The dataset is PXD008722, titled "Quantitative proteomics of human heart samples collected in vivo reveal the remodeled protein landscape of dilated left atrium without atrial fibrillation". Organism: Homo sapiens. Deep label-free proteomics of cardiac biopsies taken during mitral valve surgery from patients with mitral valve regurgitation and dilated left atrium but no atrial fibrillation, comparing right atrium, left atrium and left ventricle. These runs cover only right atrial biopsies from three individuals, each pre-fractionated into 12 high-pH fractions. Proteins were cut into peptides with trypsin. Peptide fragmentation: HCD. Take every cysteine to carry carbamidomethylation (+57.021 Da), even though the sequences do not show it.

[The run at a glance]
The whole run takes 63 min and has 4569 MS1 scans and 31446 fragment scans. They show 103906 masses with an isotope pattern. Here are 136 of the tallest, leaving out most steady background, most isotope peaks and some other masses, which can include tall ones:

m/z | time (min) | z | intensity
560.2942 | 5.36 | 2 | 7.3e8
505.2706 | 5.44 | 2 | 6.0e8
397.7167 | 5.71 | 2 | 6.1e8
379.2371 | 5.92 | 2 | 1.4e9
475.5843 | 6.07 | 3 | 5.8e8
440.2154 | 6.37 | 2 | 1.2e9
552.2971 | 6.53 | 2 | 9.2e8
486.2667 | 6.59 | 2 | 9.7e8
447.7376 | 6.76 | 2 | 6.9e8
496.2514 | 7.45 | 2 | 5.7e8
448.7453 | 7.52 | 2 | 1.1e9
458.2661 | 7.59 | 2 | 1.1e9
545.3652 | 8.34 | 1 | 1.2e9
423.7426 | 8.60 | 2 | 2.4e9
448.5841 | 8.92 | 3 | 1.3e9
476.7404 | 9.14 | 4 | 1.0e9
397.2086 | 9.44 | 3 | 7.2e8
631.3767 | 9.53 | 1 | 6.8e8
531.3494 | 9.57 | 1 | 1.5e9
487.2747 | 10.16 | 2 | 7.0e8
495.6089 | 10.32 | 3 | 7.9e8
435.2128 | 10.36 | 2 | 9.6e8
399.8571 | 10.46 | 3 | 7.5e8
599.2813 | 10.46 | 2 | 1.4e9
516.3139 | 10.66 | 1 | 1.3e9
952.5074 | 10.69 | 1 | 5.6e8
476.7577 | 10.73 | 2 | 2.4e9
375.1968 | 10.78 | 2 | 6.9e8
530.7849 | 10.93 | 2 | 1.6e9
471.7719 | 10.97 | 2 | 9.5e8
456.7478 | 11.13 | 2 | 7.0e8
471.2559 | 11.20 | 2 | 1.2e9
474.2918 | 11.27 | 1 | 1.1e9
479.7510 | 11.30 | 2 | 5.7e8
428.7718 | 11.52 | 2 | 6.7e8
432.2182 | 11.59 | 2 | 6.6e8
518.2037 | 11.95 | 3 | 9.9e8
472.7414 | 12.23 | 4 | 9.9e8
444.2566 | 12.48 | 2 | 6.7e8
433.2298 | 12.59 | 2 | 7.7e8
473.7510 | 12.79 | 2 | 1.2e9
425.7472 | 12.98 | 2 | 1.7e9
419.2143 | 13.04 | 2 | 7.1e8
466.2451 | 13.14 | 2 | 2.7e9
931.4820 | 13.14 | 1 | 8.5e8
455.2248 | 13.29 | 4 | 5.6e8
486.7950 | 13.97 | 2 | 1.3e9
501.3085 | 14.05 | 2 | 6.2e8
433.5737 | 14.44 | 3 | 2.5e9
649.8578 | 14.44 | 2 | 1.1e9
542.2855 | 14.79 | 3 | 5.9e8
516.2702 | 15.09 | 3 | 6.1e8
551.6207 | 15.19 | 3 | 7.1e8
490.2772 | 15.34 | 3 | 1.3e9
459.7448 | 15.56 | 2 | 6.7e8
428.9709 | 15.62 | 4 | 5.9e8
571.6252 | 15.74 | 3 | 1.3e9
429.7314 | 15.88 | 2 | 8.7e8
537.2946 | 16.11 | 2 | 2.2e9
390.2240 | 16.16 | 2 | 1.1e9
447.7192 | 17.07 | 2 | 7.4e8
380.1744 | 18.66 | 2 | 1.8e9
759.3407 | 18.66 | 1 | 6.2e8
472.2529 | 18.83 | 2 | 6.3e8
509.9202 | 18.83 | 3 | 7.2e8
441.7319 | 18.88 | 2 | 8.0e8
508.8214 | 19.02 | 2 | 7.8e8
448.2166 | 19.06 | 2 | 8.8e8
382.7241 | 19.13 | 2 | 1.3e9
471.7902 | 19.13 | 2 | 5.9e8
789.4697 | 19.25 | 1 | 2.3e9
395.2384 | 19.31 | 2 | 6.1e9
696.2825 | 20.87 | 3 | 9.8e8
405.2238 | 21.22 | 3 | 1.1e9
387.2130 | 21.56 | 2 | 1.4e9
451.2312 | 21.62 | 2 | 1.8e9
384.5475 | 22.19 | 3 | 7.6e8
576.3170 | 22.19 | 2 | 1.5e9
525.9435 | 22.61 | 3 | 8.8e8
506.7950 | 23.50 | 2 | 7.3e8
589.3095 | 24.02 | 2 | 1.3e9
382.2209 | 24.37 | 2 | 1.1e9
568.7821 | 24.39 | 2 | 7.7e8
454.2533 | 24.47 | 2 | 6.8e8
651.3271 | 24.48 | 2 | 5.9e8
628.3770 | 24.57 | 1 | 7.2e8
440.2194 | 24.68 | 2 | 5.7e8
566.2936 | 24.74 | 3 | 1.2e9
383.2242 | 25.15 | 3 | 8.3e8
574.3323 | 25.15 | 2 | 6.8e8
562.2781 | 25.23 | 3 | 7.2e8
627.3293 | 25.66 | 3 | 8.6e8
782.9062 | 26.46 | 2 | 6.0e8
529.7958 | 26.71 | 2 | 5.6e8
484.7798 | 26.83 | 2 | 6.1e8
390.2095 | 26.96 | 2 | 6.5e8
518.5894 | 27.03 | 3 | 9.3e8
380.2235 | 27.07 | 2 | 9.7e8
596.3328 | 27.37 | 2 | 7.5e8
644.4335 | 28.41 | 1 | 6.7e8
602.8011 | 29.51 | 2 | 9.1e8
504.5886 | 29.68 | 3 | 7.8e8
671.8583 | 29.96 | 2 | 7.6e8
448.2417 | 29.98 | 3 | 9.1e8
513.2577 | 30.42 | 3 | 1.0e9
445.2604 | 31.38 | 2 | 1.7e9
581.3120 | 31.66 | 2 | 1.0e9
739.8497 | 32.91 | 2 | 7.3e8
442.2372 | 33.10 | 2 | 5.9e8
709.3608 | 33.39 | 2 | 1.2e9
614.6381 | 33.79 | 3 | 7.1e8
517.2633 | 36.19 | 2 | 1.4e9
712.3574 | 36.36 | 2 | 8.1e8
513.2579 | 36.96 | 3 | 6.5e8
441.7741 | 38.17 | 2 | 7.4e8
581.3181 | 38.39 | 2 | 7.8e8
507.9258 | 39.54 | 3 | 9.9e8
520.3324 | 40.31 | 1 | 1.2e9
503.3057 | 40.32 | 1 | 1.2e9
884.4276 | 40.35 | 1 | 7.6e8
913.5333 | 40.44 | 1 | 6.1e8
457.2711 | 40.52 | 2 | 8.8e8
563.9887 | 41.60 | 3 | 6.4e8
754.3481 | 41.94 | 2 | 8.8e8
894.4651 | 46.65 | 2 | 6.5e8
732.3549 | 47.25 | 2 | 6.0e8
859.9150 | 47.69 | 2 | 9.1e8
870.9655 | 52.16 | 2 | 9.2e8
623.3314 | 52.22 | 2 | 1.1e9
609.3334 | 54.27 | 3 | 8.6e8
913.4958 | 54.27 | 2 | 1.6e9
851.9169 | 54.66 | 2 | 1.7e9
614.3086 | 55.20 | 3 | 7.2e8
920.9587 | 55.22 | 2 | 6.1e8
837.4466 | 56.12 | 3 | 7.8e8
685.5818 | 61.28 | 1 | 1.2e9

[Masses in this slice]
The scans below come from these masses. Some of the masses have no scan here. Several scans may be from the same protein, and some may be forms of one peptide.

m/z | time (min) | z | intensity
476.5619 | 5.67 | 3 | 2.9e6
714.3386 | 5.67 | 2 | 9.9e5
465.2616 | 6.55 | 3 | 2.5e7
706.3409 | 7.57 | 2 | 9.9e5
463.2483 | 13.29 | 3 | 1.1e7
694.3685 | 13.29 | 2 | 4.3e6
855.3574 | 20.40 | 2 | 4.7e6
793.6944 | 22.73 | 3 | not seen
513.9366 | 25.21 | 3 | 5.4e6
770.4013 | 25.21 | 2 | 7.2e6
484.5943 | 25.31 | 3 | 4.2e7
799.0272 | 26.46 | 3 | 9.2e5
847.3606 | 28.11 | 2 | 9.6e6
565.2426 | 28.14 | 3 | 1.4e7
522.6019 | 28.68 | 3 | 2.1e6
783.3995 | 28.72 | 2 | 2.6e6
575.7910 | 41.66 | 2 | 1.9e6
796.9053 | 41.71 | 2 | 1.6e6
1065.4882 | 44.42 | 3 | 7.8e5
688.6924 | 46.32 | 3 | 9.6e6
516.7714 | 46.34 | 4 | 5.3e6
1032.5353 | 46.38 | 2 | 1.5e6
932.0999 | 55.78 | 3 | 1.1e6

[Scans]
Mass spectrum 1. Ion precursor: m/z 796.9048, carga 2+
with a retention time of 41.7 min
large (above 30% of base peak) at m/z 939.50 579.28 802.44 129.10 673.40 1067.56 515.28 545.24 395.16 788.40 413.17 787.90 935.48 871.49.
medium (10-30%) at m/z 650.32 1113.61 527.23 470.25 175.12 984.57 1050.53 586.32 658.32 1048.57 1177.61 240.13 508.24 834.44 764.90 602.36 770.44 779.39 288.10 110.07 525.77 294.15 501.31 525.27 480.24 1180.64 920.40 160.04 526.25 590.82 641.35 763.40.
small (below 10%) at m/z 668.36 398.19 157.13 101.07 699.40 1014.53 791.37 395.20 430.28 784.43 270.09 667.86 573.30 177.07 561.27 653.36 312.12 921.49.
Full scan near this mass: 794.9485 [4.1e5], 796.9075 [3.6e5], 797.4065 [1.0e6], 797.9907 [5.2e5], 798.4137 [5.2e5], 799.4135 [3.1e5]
Explained peaks:
- y2 +M(ox)K, 294.15
- y3 +T, 395.20
- y5 +PS, 579.28
- y6 +A, 650.32
- y7 +L, 763.40
- y8 +A, 834.44
- y9 +T, 935.48
- y10 +I, 1048.57
- y11 +E, 1177.61
- y12++ +K, 653.36
- b1 +(fo)-M, 160.04
- b2 +Q, 288.10
- b4 +KE, 545.24
- b5 +I, 658.32
- b9, 1014.53
- y1-H2O, 129.10
- y5-CH4SO, 515.28
- y5-H2O, 561.27
- y6-CH4SO, 586.32
- y7-CH4SO, 699.40
- y8-CH4SO, 770.44
- y9-CH4SO, 871.49
- y10-CH4SO, 984.57
- y11-CH4SO, 1113.61
- b2-H2O, 270.09
- b3-H2O, 398.19
- b4-H2O, 527.23
- p-CH4SO++, 764.90
- p-H2O++, 787.90
- p-NH3++, 788.40
- imm(Q), 101.07
Ranked matches:
1) (fo)-MQKEITALAPSTM(ox)K, moderate, 80%
Source protein: Actin, aortic smooth muscle (ACTA2, P62736) (or a close relative), if the peptide is right

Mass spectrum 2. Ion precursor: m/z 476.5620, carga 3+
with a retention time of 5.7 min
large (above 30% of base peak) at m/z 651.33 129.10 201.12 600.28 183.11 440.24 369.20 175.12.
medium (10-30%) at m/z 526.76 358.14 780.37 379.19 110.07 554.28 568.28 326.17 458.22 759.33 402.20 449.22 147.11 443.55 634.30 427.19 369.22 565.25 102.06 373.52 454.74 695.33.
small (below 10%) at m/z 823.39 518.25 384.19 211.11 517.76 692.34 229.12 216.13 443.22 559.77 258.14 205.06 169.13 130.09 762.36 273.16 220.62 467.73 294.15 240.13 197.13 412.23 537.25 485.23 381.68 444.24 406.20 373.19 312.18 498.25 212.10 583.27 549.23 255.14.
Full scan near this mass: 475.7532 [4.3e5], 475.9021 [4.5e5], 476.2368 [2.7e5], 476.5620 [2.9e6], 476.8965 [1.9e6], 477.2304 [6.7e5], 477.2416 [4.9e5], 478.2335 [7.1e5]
Explained peaks:
- y1 +R, 175.12
- y2 +H, 312.18
- y3 +G, 369.20
- y4 +A, 440.24
- y4++, 220.62
- y5 +N, 554.28
- y6 +P, 651.33
- y6++, 326.17
- y7 +E, 780.37
- y8++ +K, 454.74
- y9++ +S, 498.25
- y10++ +G, 526.76
- y11++ +M(ox), 600.28
- b2 +EV, 229.12
- y5-NH3, 537.25
- y6-NH3, 634.30
- y7-H2O, 762.36
- y7-H2O++, 381.68
- y10-H2O++, 517.76
- y10-NH3++, 518.25
- y11-CH4SO++, 568.28
- b2-H2O, 211.11
- b3-H2O, 358.14
- b7-H2O, 759.33
- a1, 102.06
- a2, 201.12
- int M(ox)G, 205.06
- int PN, 212.10
- int SK, 216.13
- int KE-H2O, 240.13
- int GSK-H2O, 255.14
- int KE, 258.14
- int GSK, 273.16
- int GSKE, 402.20
- imm(H), 110.07
Ranked matches:
1) EVM(ox)GSKEPNAGHR, very high, 99%
Source protein: NAD-dependent protein deacylase sirtuin-5, mitochondrial (SIRT5, Q9NXA8)

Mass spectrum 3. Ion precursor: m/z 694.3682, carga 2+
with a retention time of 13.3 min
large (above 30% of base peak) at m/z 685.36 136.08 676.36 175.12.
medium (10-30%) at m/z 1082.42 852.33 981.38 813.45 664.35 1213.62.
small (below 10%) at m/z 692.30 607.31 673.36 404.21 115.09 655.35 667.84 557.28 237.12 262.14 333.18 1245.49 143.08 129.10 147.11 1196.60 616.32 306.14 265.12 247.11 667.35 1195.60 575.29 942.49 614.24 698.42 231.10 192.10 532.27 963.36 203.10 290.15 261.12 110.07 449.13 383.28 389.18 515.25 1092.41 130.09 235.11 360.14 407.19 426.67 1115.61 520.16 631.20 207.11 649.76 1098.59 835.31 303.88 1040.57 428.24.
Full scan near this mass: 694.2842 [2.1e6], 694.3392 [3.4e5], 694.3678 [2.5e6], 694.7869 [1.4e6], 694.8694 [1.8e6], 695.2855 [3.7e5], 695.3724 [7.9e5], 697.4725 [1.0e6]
Explained peaks:
- y1 +R, 175.12
- y2 +D, 290.15
- y4 +ER, 575.29
- b3 +LLR, 383.28
- b6 +VSE, 698.42
- b7 +D, 813.45
- b8 +E, 942.49
- b9 +R, 1098.59
- b10 +D, 1213.62
- b10++, 607.31
- y3-H2O, 428.24
- y4-H2O, 557.28
- b10-H2O, 1195.60
- b10-NH3, 1196.60
- p-H2O++, 685.36
Ranked matches:
1) LLRVSEDERDR, very high, 99%
Source protein: Isoform 6 of Tropomyosin alpha-1 chain (TPM1, P09493-6)

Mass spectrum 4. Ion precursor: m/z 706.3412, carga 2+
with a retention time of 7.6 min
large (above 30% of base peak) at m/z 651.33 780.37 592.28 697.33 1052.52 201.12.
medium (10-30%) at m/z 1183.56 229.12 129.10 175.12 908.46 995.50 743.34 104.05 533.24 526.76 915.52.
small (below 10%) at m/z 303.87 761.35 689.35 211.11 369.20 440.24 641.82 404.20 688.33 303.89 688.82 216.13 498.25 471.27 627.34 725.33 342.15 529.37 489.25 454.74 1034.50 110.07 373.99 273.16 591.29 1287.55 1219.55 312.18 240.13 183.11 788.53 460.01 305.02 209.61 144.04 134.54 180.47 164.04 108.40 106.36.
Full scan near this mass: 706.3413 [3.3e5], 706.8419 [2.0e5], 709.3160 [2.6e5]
Relative to scan 2, this peptide measures about 16.00 Da lighter. Recurring here: scan 2's y2, y3, y4, y6, y7, y8++, y9++ and y10++. Moved by the same mass, divided by the ion's charge: that scan's y11++ to 592.28.
Explained peaks:
- y1 +R, 175.12
- y2 +H, 312.18
- y3 +G, 369.20
- y4 +A, 440.24
- y6 +PN, 651.33
- y7 +E, 780.37
- y8 +K, 908.46
- y8++, 454.74
- y9 +S, 995.50
- y9++, 498.25
- y10 +G, 1052.52
- y10++, 526.76
- y11 +M, 1183.56
- y11++, 592.28
- y12++ +V, 641.82
- b2 +EV, 229.12
- b7, 761.35
- y9-H2O++, 489.25
- b2-H2O, 211.11
- b3-H2O, 342.15
- b7-H2O, 743.34
- b12-H2O, 1219.55
- a2, 201.12
- p-H2O++, 697.33
- int SK, 216.13
- int GSK, 273.16
- int MGSK, 404.20
- imm(M), 104.05
- imm(H), 110.07
Ranked matches:
1) EVMGSKEPNAGHR, very high, 99%
Source protein: NAD-dependent protein deacylase sirtuin-5, mitochondrial (SIRT5, Q9NXA8)

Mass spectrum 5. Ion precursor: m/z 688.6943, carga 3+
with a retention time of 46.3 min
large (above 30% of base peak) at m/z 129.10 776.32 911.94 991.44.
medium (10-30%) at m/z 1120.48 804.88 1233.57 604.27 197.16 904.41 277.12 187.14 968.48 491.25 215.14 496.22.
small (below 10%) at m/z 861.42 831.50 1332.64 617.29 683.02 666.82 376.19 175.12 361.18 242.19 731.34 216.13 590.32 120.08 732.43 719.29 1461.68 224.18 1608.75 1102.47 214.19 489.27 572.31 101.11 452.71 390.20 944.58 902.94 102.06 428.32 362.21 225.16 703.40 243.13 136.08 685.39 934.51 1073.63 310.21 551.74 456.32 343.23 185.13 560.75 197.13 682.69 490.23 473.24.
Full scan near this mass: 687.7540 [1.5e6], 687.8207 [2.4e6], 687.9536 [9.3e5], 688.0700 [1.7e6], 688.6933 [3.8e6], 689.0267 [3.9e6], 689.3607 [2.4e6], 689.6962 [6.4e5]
Explained peaks:
- y1 +R, 175.12
- y3 +GE, 361.18
- y4 +E, 490.23
- y5 +N, 604.27
- y6 +D, 719.29
- y7 +G, 776.32
- y8 +K, 904.41
- y8++, 452.71
- y9 +S, 991.44
- y9++, 496.22
- y10 +E, 1120.48
- y10++, 560.75
- y11 +L, 1233.57
- y11++, 617.29
- y12 +V, 1332.64
- y12++, 666.82
- y13 +E, 1461.68
- y13++, 731.34
- y14 +F, 1608.75
- y14++, 804.88
- y15++ +I, 861.42
- y16++ +T, 911.94
- y17++ +I, 968.48
- b2 +KI, 242.19
- b3 +T, 343.23
- b4 +I, 456.32
- b6 +FE, 732.43
- b7 +V, 831.50
- b8 +L, 944.58
- b9 +E, 1073.63
- y10-H2O, 1102.47
- y10-H2O++, 551.74
- y16-H2O++, 902.94
- b2-H2O, 224.18
- b2-NH3, 225.16
- a1, 101.11
- a2, 214.19
- a4, 428.32
- p-H2O+++, 682.69
- p-NH3+++, 683.02
- int IT-CO, 187.14
- int IT-H2O, 197.13
- int IT, 215.14
- int SK, 216.13
- int LE, 243.13
- int FE, 277.12
- int TIF, 362.21
- int FEV, 376.19
- int IFE, 390.20
- int IFEV, 489.27
- int TIFE, 491.25
- imm(E), 102.06
- imm(F), 120.08
Ranked matches:
1) KITIFEVLESKGDNEGER, very high, 99%
Source protein: Bone morphogenetic protein 10 (BMP10, O95393)

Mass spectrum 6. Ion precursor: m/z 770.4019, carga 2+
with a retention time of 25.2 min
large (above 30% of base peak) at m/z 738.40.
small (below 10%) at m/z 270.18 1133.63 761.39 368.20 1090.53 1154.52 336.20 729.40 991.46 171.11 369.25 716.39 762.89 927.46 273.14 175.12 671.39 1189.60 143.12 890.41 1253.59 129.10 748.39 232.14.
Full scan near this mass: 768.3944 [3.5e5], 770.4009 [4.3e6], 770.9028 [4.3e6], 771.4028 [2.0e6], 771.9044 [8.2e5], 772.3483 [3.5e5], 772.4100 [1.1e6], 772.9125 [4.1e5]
Explained peaks:
- y1 +R, 175.12
- y2 +G, 232.14
- b2 +GI, 171.11
- b3 +V, 270.18
- b4 +V, 369.25
- y6-CH4SO, 671.39
- y8-NH3, 890.41
- y9-NH3, 991.46
- y10-NH3, 1154.52
- y11-NH3, 1253.59
- a2, 143.12
- p-CH4SO++, 738.40
- p-H2O++, 761.39
Ranked matches:
1) GIVVYTGDRTVM(ox)GR, high, 90%
Source protein: Sodium/potassium-transporting ATPase subunit alpha-1 (ATP1A1, P05023)

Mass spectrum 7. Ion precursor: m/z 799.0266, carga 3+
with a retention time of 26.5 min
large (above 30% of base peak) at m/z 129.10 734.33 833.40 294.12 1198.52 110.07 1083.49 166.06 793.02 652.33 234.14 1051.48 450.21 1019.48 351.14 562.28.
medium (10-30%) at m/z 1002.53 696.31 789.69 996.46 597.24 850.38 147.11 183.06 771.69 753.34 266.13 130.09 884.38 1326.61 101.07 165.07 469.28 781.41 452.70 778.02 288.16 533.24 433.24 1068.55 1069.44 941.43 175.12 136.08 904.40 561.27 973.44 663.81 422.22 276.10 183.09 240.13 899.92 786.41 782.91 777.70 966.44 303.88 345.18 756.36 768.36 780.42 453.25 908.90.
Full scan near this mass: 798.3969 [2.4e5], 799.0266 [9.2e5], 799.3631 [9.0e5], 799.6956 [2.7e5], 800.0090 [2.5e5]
Explained peaks:
- y1 +K, 147.11
- y2 +S, 234.14
- y4 +AQ, 433.24
- y5 +E, 562.28
- y7 +GD, 734.33
- y8 +V, 833.40
- y9 +Y, 996.46
- y10 +S, 1083.49
- y11 +D, 1198.52
- y12 +K, 1326.61
- y12++, 663.81
- y14++ +GQ, 756.36
- y16++ +GM, 850.38
- y17++ +V, 899.92
- y18++ +M(ox), 973.44
- y20++ +GV, 1051.48
- b1 +(fo)-H, 166.06
- b2 +Q, 294.12
- b3 +G, 351.14
- b4 +V, 450.21
- b5 +M(ox), 597.24
- b6 +V, 696.31
- b7 +G, 753.34
- b8 +M, 884.38
- y1-H2O, 129.10
- y1-NH3, 130.09
- y3-NH3, 345.18
- y10-H2O++, 533.24
- y18-CH4SO++, 941.43
- y20-CH4SO++, 1019.48
- a2, 266.13
- a4, 422.22
- p-CH4SO+++, 777.70
- p-H2O+++, 793.02
- imm(Q), 101.07
- imm(H), 110.07
- imm(Y), 136.08
Ranked matches:
1) (fo)-HQGVM(ox)VGMGQKDSYVGDEAQSK, moderate, 80%
Source protein: Actin, aortic smooth muscle (ACTA2, P62736) (or a close relative), if the peptide is right

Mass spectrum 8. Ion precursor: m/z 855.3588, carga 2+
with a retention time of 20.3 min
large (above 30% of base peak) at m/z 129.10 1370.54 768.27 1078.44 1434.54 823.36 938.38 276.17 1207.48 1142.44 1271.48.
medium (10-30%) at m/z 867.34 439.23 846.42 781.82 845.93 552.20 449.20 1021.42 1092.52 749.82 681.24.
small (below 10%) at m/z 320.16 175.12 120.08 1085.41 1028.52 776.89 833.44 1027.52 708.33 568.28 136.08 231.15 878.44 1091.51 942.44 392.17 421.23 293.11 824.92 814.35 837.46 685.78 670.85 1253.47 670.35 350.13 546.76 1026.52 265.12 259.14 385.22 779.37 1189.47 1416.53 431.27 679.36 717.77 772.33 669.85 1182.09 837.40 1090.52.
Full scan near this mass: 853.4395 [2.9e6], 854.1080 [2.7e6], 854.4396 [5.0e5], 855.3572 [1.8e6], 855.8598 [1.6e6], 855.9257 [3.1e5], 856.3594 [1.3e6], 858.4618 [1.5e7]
Explained peaks:
- y1 +R, 175.12
- y3 +GC, 392.17
- y4 +C, 552.20
- y5 +E, 681.24
- y6 +S, 768.27
- y7 +V, 867.34
- y8 +A, 938.38
- y9 +M(ox), 1085.41
- y10 +G, 1142.44
- y11 +E, 1271.48
- y12 +Y, 1434.54
- y12++, 717.77
- y13++ +K, 781.82
- b2 +FK, 276.17
- b3 +Y, 439.23
- b4 +E, 568.28
- b6 +GM(ox), 772.33
- b8 +AV, 942.44
- y9-CH4SO, 1021.42
- y10-CH4SO, 1078.44
- y11-CH4SO, 1207.48
- y11-H2O, 1253.47
- y12-CH4SO, 1370.54
- y12-H2O, 1416.53
- y12-CH4SO++, 685.78
- y13-CH4SO++, 749.82
- b2-NH3, 259.14
- b3-H2O, 421.23
- b6-CH4SO, 708.33
- b7-CH4SO, 779.37
- b8-CH4SO, 878.44
- p-CH4SO++, 823.36
- int YE-CO, 265.12
- int YE, 293.11
- int YEG, 350.13
- imm(F), 120.08
- imm(Y), 136.08
Ranked matches:
1) FKYEGM(ox)AVSECGCR, very high, 99%
Source protein: Bone morphogenetic protein 10 (BMP10, O95393)

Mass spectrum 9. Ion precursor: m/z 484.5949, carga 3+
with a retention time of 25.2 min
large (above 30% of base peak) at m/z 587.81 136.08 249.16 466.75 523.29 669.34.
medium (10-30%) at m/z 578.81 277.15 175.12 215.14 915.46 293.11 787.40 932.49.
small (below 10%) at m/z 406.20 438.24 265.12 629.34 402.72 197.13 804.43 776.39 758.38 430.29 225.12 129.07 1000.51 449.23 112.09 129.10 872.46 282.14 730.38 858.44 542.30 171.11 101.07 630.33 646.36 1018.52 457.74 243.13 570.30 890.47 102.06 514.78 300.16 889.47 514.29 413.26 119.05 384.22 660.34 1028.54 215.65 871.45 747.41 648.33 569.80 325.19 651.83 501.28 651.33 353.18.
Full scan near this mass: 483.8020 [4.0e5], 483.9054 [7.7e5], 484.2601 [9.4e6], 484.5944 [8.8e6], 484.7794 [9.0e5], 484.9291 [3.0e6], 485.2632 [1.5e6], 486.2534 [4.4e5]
Explained peaks:
- y1 +R, 175.12
- y3 +VR, 430.29
- y3++, 215.65
- y5 +SE, 646.36
- y6 +T, 747.41
- y7 +G, 804.43
- y7++, 402.72
- y8++ +A, 438.24
- y9 +G, 932.49
- y9++, 466.75
- y10++ +I, 523.29
- y11++ +E, 587.81
- y12++ +Y, 669.34
- b2 +LY, 277.15
- b3 +E, 406.20
- y3-NH3, 413.26
- y4-NH3, 542.30
- y6-NH3, 730.38
- y8-NH3, 858.44
- y9-NH3, 915.46
- y9-H2O++, 457.74
- y10-NH3, 1028.54
- y10-H2O++, 514.29
- y10-NH3++, 514.78
- y11-H2O++, 578.81
- y12-H2O++, 660.34
- b8-H2O, 787.40
- a2, 249.16
- int GA-CO, 101.07
- int GA, 129.07
- int IG, 171.11
- int EI-CO, 215.14
- int EI-H2O, 225.12
- int EI, 243.13
- int YE-CO, 265.12
- int EIG-H2O, 282.14
- int YE, 293.11
- int EIG, 300.16
- imm(E), 102.06
- imm(R-NH3), 112.09
- imm(Y), 136.08
Ranked matches:
1) LYEIGAGTSEVRR as its M+1 isotope, high, 90%
2) RYSLGQVSKEER, very low, 5%
Source protein: Isovaleryl-CoA dehydrogenase, mitochondrial (IVD, P26440)

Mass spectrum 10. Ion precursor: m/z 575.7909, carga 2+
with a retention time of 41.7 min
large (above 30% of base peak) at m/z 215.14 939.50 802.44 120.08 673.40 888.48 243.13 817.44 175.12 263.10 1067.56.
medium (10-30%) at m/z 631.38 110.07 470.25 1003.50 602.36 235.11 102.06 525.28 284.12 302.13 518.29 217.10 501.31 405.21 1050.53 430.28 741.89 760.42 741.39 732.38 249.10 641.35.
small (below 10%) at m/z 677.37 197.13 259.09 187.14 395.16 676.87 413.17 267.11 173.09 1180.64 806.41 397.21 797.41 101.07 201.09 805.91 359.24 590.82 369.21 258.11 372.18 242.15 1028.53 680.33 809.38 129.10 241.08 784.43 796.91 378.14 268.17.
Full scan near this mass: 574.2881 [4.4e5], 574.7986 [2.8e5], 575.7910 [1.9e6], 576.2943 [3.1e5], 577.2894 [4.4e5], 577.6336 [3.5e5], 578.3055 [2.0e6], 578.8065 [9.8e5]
Explained peaks:
- y1 +R, 175.12
- y3 +TQ(deam), 405.21
- y4 +I, 518.29
- y5 +L, 631.38
- y6 +E, 760.42
- y7 +G, 817.44
- y8 +A, 888.48
- y9 +D, 1003.50
- b2 +FD, 263.10
- a2, 235.11
- int AGE, 258.11
- imm(E), 102.06
- imm(F), 120.08
Ranked matches:
1) FDAGELITQ(deam)R, very high, 98%
Source protein: Prohibitin 1 (PHB1, P35232)

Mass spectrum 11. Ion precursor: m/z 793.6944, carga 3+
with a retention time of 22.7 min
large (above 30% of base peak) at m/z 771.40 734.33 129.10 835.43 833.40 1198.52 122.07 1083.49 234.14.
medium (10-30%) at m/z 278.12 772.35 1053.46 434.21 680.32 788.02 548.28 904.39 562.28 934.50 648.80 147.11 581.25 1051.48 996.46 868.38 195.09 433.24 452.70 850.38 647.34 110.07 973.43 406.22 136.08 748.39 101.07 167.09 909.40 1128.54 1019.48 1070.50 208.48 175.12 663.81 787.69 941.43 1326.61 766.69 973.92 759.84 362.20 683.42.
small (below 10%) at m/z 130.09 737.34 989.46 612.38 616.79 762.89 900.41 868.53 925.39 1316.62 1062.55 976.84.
Explained peaks:
- y1 +K, 147.11
- y2 +S, 234.14
- y3 +Q, 362.20
- y4 +A, 433.24
- y5 +E, 562.28
- y7 +GD, 734.33
- y8 +V, 833.40
- y9 +Y, 996.46
- y10 +S, 1083.49
- y11 +D, 1198.52
- y12 +K, 1326.61
- y12++, 663.81
- y16++, 850.38
- b5, 581.25
- b6 +V, 680.32
- b7 +G, 737.34
- b8 +M, 868.38
- b9 +G, 925.39
- b10 +Q, 1053.46
- b12++ +KD, 648.80
- b17++, 909.40
- b18++ +E, 973.92
- y1-H2O, 129.10
- y1-NH3, 130.09
- p-H2O+++, 787.69
- p-NH3+++, 788.02
- imm(Q), 101.07
- imm(H), 110.07
- imm(Y), 136.08
Ranked matches:
1) (fo)-HQGVMVGMGQKDSYVGDEAQSK, moderate, 70%
Source protein: Actin, aortic smooth muscle (ACTA2, P62736) (or a close relative), if the peptide is right

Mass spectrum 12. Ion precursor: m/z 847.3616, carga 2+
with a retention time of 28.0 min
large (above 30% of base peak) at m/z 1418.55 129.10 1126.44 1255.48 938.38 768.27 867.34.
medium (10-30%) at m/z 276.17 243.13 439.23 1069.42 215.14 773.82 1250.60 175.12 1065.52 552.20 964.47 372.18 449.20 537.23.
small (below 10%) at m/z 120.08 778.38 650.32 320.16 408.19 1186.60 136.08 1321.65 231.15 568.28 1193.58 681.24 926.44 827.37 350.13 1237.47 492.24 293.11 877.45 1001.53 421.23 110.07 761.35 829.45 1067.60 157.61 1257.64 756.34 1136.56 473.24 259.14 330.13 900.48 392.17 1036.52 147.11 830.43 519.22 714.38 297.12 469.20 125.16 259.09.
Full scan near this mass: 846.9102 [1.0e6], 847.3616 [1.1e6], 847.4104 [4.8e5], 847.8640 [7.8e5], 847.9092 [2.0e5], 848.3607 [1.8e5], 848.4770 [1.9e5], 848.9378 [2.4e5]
Relative to scan 8, this peptide measures about 15.99 Da lighter. Shared peaks include scan 8's b4, y1, y3, y4, y5, y6, y7 and y8. Shifted by that mass: scan 8's b6 to 756.34, b8 to 926.44, y9 to 1069.42, y10 to 1126.44, y11 to 1255.48.
Explained peaks:
- y1 +R, 175.12
- y3 +GC, 392.17
- y4 +C, 552.20
- y5 +E, 681.24
- y6 +S, 768.27
- y7 +V, 867.34
- y8 +A, 938.38
- y9 +M, 1069.42
- y10 +G, 1126.44
- y11 +E, 1255.48
- y12 +Y, 1418.55
- y13++ +K, 773.82
- b2 +FK, 276.17
- b3 +Y, 439.23
- b4 +E, 568.28
- b6 +GM, 756.34
- b7 +A, 827.37
- b8 +V, 926.44
- y11-H2O, 1237.47
- b2-NH3, 259.14
- b3-H2O, 421.23
- int YE, 293.11
- int YEG, 350.13
- imm(F), 120.08
- imm(Y), 136.08
Ranked matches:
1) FKYEGMAVSECGCR, very high, 99%
Source protein: Bone morphogenetic protein 10 (BMP10, O95393)
Likely co-fragmented peptide: LEEAGGATSVQIEM(ox)NK (2+, m/z 846.91): y1 147.11, b2 243.13, b3 372.18, y3 408.19, y4 537.23, y5 650.32, y6 778.38, y7 877.45, y8 964.47, y9 1065.52, y10 1136.56, y11 1193.58, y12 1250.60, y13 1321.65

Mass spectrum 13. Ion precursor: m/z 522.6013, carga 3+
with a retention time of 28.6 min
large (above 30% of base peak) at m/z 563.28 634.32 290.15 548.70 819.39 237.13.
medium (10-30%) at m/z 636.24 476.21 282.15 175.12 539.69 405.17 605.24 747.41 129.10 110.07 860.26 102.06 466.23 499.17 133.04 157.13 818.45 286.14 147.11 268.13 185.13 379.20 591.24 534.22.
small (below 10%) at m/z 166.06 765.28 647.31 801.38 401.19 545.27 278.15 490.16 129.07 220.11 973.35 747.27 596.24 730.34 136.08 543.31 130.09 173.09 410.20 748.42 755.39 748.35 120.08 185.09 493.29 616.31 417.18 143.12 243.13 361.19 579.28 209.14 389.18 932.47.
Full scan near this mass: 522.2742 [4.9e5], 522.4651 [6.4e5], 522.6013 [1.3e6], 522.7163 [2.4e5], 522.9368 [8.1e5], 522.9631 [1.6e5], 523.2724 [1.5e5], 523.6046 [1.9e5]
Explained peaks:
- y1 +K, 147.11
- y2 +M, 278.15
- y3 +T, 379.20
- y4 +S, 466.23
- y5 +P, 563.28
- y5++, 282.15
- y6 +A, 634.32
- y7 +L, 747.41
- y8 +A, 818.45
- b4, 534.22
- b5 +I, 647.31
- b6 +T, 748.35
- b7 +A, 819.39
- b7++, 410.20
- b8 +L, 932.47
- y1-H2O, 129.10
- y1-NH3, 130.09
- y3-H2O, 361.19
- y5-H2O, 545.27
- y6-H2O, 616.31
- b6-H2O, 730.34
- b7-CH4SO, 755.39
- b7-H2O, 801.38
- b7-H2O++, 401.19
- int AL-CO, 157.13
- int TA, 173.09
- int PS, 185.09
- int AL, 185.13
- int EI, 243.13
- int PST-H2O, 268.13
- int PST, 286.14
- int PSTM, 417.18
- imm(E), 102.06
Ranked matches:
1) M(ox)Q(deam)KEITALAPSTMK, very high, 98%
Source protein: Actin, aortic smooth muscle (ACTA2, P62736) (or a close relative)

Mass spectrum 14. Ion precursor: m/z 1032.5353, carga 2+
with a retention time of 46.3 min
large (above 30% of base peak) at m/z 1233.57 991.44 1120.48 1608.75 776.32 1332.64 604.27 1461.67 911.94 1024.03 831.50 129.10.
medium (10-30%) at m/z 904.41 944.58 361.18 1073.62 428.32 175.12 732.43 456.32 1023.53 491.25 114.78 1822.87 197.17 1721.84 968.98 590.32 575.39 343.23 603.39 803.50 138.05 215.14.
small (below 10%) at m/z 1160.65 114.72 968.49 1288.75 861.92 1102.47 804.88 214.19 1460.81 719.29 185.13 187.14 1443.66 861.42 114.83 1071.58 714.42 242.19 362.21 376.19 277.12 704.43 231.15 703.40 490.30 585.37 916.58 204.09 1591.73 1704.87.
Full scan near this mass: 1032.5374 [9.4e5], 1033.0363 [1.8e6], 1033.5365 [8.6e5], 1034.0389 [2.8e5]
Same neutral mass as scan 5, in a different charge state and at about the same time. Shared peaks include scan 5's y11, y12, y13, y14, y14++, y15++, y16++ and y17++.
Explained peaks:
- y1 +R, 175.12
- y3 +GE, 361.18
- y5 +NE, 604.27
- y6 +D, 719.29
- y7 +G, 776.32
- y8 +K, 904.41
- y9 +S, 991.44
- y10 +E, 1120.48
- y11 +L, 1233.57
- y12 +V, 1332.64
- y13 +E, 1461.67
- y14 +F, 1608.75
- y14++, 804.88
- y15 +I, 1721.84
- y15++, 861.42
- y16 +T, 1822.87
- y16++, 911.94
- y17++ +I, 968.49
- b2 +KI, 242.19
- b3 +T, 343.23
- b4 +I, 456.32
- b5 +F, 603.39
- b6 +E, 732.43
- b7 +V, 831.50
- b8 +L, 944.58
- b9 +E, 1073.62
- b10 +S, 1160.65
- b11 +K, 1288.75
- b13 +GD, 1460.81
- y10-H2O, 1102.47
- y13-H2O, 1443.66
- y14-NH3, 1591.73
- b5-H2O, 585.37
- b6-H2O, 714.42
- a2, 214.19
- a4, 428.32
- a5, 575.39
- a6, 704.43
- a7, 803.50
- a8, 916.58
- p-H2O++, 1023.53
- p-NH3++, 1024.03
- int IT-CO, 187.14
- int IT, 215.14
- int FE, 277.12
- int TIF, 362.21
- int FEV, 376.19
- int TIFE, 491.25
- y15++ isotope, 861.92
- y17++ isotope, 968.98
Ranked matches:
1) KITIFEVLESKGDNEGER, very high, 99%
Source protein: Bone morphogenetic protein 10 (BMP10, O95393)

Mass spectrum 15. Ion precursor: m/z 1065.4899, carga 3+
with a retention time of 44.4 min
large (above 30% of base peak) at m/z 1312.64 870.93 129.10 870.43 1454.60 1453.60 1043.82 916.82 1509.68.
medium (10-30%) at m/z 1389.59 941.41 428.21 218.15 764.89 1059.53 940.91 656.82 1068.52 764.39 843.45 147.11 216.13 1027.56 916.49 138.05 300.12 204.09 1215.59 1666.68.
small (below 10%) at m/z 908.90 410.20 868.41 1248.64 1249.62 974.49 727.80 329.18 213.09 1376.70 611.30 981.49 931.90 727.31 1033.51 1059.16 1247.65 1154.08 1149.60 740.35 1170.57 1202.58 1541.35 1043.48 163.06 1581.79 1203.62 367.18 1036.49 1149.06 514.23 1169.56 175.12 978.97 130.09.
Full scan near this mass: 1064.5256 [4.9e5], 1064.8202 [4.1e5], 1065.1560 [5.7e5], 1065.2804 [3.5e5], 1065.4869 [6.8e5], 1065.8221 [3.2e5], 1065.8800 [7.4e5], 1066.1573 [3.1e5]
Explained peaks: no assignments
Ranked matches: not identified

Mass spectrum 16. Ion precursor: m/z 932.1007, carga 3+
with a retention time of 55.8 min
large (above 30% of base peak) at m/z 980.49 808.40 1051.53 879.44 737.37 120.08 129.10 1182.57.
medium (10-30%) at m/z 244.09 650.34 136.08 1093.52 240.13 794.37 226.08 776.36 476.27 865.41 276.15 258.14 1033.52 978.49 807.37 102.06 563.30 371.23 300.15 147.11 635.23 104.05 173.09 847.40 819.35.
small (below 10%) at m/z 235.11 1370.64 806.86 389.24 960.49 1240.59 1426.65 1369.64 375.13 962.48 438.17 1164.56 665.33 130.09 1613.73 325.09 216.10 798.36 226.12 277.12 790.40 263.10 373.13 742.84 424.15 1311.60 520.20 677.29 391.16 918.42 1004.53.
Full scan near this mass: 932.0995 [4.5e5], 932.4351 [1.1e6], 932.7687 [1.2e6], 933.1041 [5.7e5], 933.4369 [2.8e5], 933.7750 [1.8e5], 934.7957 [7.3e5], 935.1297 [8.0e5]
Explained peaks: no assignments
Ranked matches: unknown

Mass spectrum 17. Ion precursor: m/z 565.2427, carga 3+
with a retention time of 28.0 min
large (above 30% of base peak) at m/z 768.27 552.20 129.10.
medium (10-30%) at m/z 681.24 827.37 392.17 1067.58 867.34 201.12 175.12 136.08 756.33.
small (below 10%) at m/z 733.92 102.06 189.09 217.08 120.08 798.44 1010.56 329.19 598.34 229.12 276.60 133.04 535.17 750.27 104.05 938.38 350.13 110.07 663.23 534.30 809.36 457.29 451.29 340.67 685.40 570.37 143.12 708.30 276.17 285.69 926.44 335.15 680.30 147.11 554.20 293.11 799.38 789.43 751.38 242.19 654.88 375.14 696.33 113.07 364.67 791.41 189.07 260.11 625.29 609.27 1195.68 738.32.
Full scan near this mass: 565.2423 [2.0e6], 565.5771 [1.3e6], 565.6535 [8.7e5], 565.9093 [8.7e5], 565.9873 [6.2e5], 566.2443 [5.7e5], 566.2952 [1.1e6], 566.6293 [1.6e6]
Same neutral mass as scan 12, in a different charge state and at about the same time. The peaks in common include that scan's b8, y1, y3, y4, y5, y6, y7 and y8.
Explained peaks:
- y1 +R, 175.12
- y2 +C, 335.15
- y3 +G, 392.17
- y4 +C, 552.20
- y4++, 276.60
- y5 +E, 681.24
- y6 +S, 768.27
- y7 +V, 867.34
- y8 +A, 938.38
- b2 +FK, 276.17
- b5 +YEG, 625.29
- b6 +M, 756.33
- b7 +A, 827.37
- b8 +V, 926.44
- y3-NH3, 375.14
- y4-NH3, 535.17
- y5-H2O, 663.23
- y6-H2O, 750.27
- b6-H2O, 738.32
- b7-H2O, 809.36
- a7, 799.38
- int GM, 189.07
- int SE-CO, 189.09
- int SE, 217.08
- int GMA, 260.11
- int YE, 293.11
- int YEG, 350.13
- imm(E), 102.06
- imm(M), 104.05
- imm(F), 120.08
- imm(C(cam)), 133.04
- imm(Y), 136.08
Ranked matches:
1) FKYEGMAVSECGCR, very high, 98%
Source protein: Bone morphogenetic protein 10 (BMP10, O95393)

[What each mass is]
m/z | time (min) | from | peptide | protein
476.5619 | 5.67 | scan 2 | EVM(ox)GSKEPNAGHR | SIRT5
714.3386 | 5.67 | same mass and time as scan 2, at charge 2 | EVM(ox)GSKEPNAGHR | SIRT5
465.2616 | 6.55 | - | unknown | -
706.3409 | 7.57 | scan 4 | EVMGSKEPNAGHR | SIRT5
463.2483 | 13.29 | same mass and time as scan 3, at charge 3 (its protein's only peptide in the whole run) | LLRVSEDERDR | TPM1 (rests on one peptide)
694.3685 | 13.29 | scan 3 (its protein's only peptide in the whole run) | LLRVSEDERDR | TPM1 (rests on one peptide)
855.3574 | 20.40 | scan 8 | FKYEGM(ox)AVSECGCR | BMP10
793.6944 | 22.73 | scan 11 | (fo)-HQGVMVGMGQKDSYVGDEAQSK (uncertain) | ACTA2 (or a close relative), if the peptide is right
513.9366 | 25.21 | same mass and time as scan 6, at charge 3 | GIVVYTGDRTVM(ox)GR | ATP1A1
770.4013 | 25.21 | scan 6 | GIVVYTGDRTVM(ox)GR | ATP1A1
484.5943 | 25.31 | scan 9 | LYEIGAGTSEVRR as its M+1 isotope | IVD
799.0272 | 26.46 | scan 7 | (fo)-HQGVM(ox)VGMGQKDSYVGDEAQSK (uncertain) | ACTA2 (or a close relative), if the peptide is right
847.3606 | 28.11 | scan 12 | FKYEGMAVSECGCR | BMP10
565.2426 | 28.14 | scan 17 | FKYEGMAVSECGCR | BMP10
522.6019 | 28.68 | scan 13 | M(ox)Q(deam)KEITALAPSTMK | ACTA2 (or a close relative)
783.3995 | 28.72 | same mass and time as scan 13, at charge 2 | M(ox)Q(deam)KEITALAPSTMK | ACTA2 (or a close relative)
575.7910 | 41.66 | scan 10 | FDAGELITQ(deam)R | PHB1
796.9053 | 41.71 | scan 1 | (fo)-MQKEITALAPSTM(ox)K (uncertain) | ACTA2 (or a close relative), if the peptide is right
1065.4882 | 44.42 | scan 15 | unknown | -
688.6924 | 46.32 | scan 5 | KITIFEVLESKGDNEGER | BMP10
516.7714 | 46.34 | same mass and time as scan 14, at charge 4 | KITIFEVLESKGDNEGER | BMP10
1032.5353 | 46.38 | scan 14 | KITIFEVLESKGDNEGER | BMP10
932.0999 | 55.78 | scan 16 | unknown | -

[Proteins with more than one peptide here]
- Scans 5, 8, 12, 14 and 17: 2 peptides of Bone morphogenetic protein 10 (BMP10, O95393). These scans cover residues 164-181 and 411-424 of its 424 residues.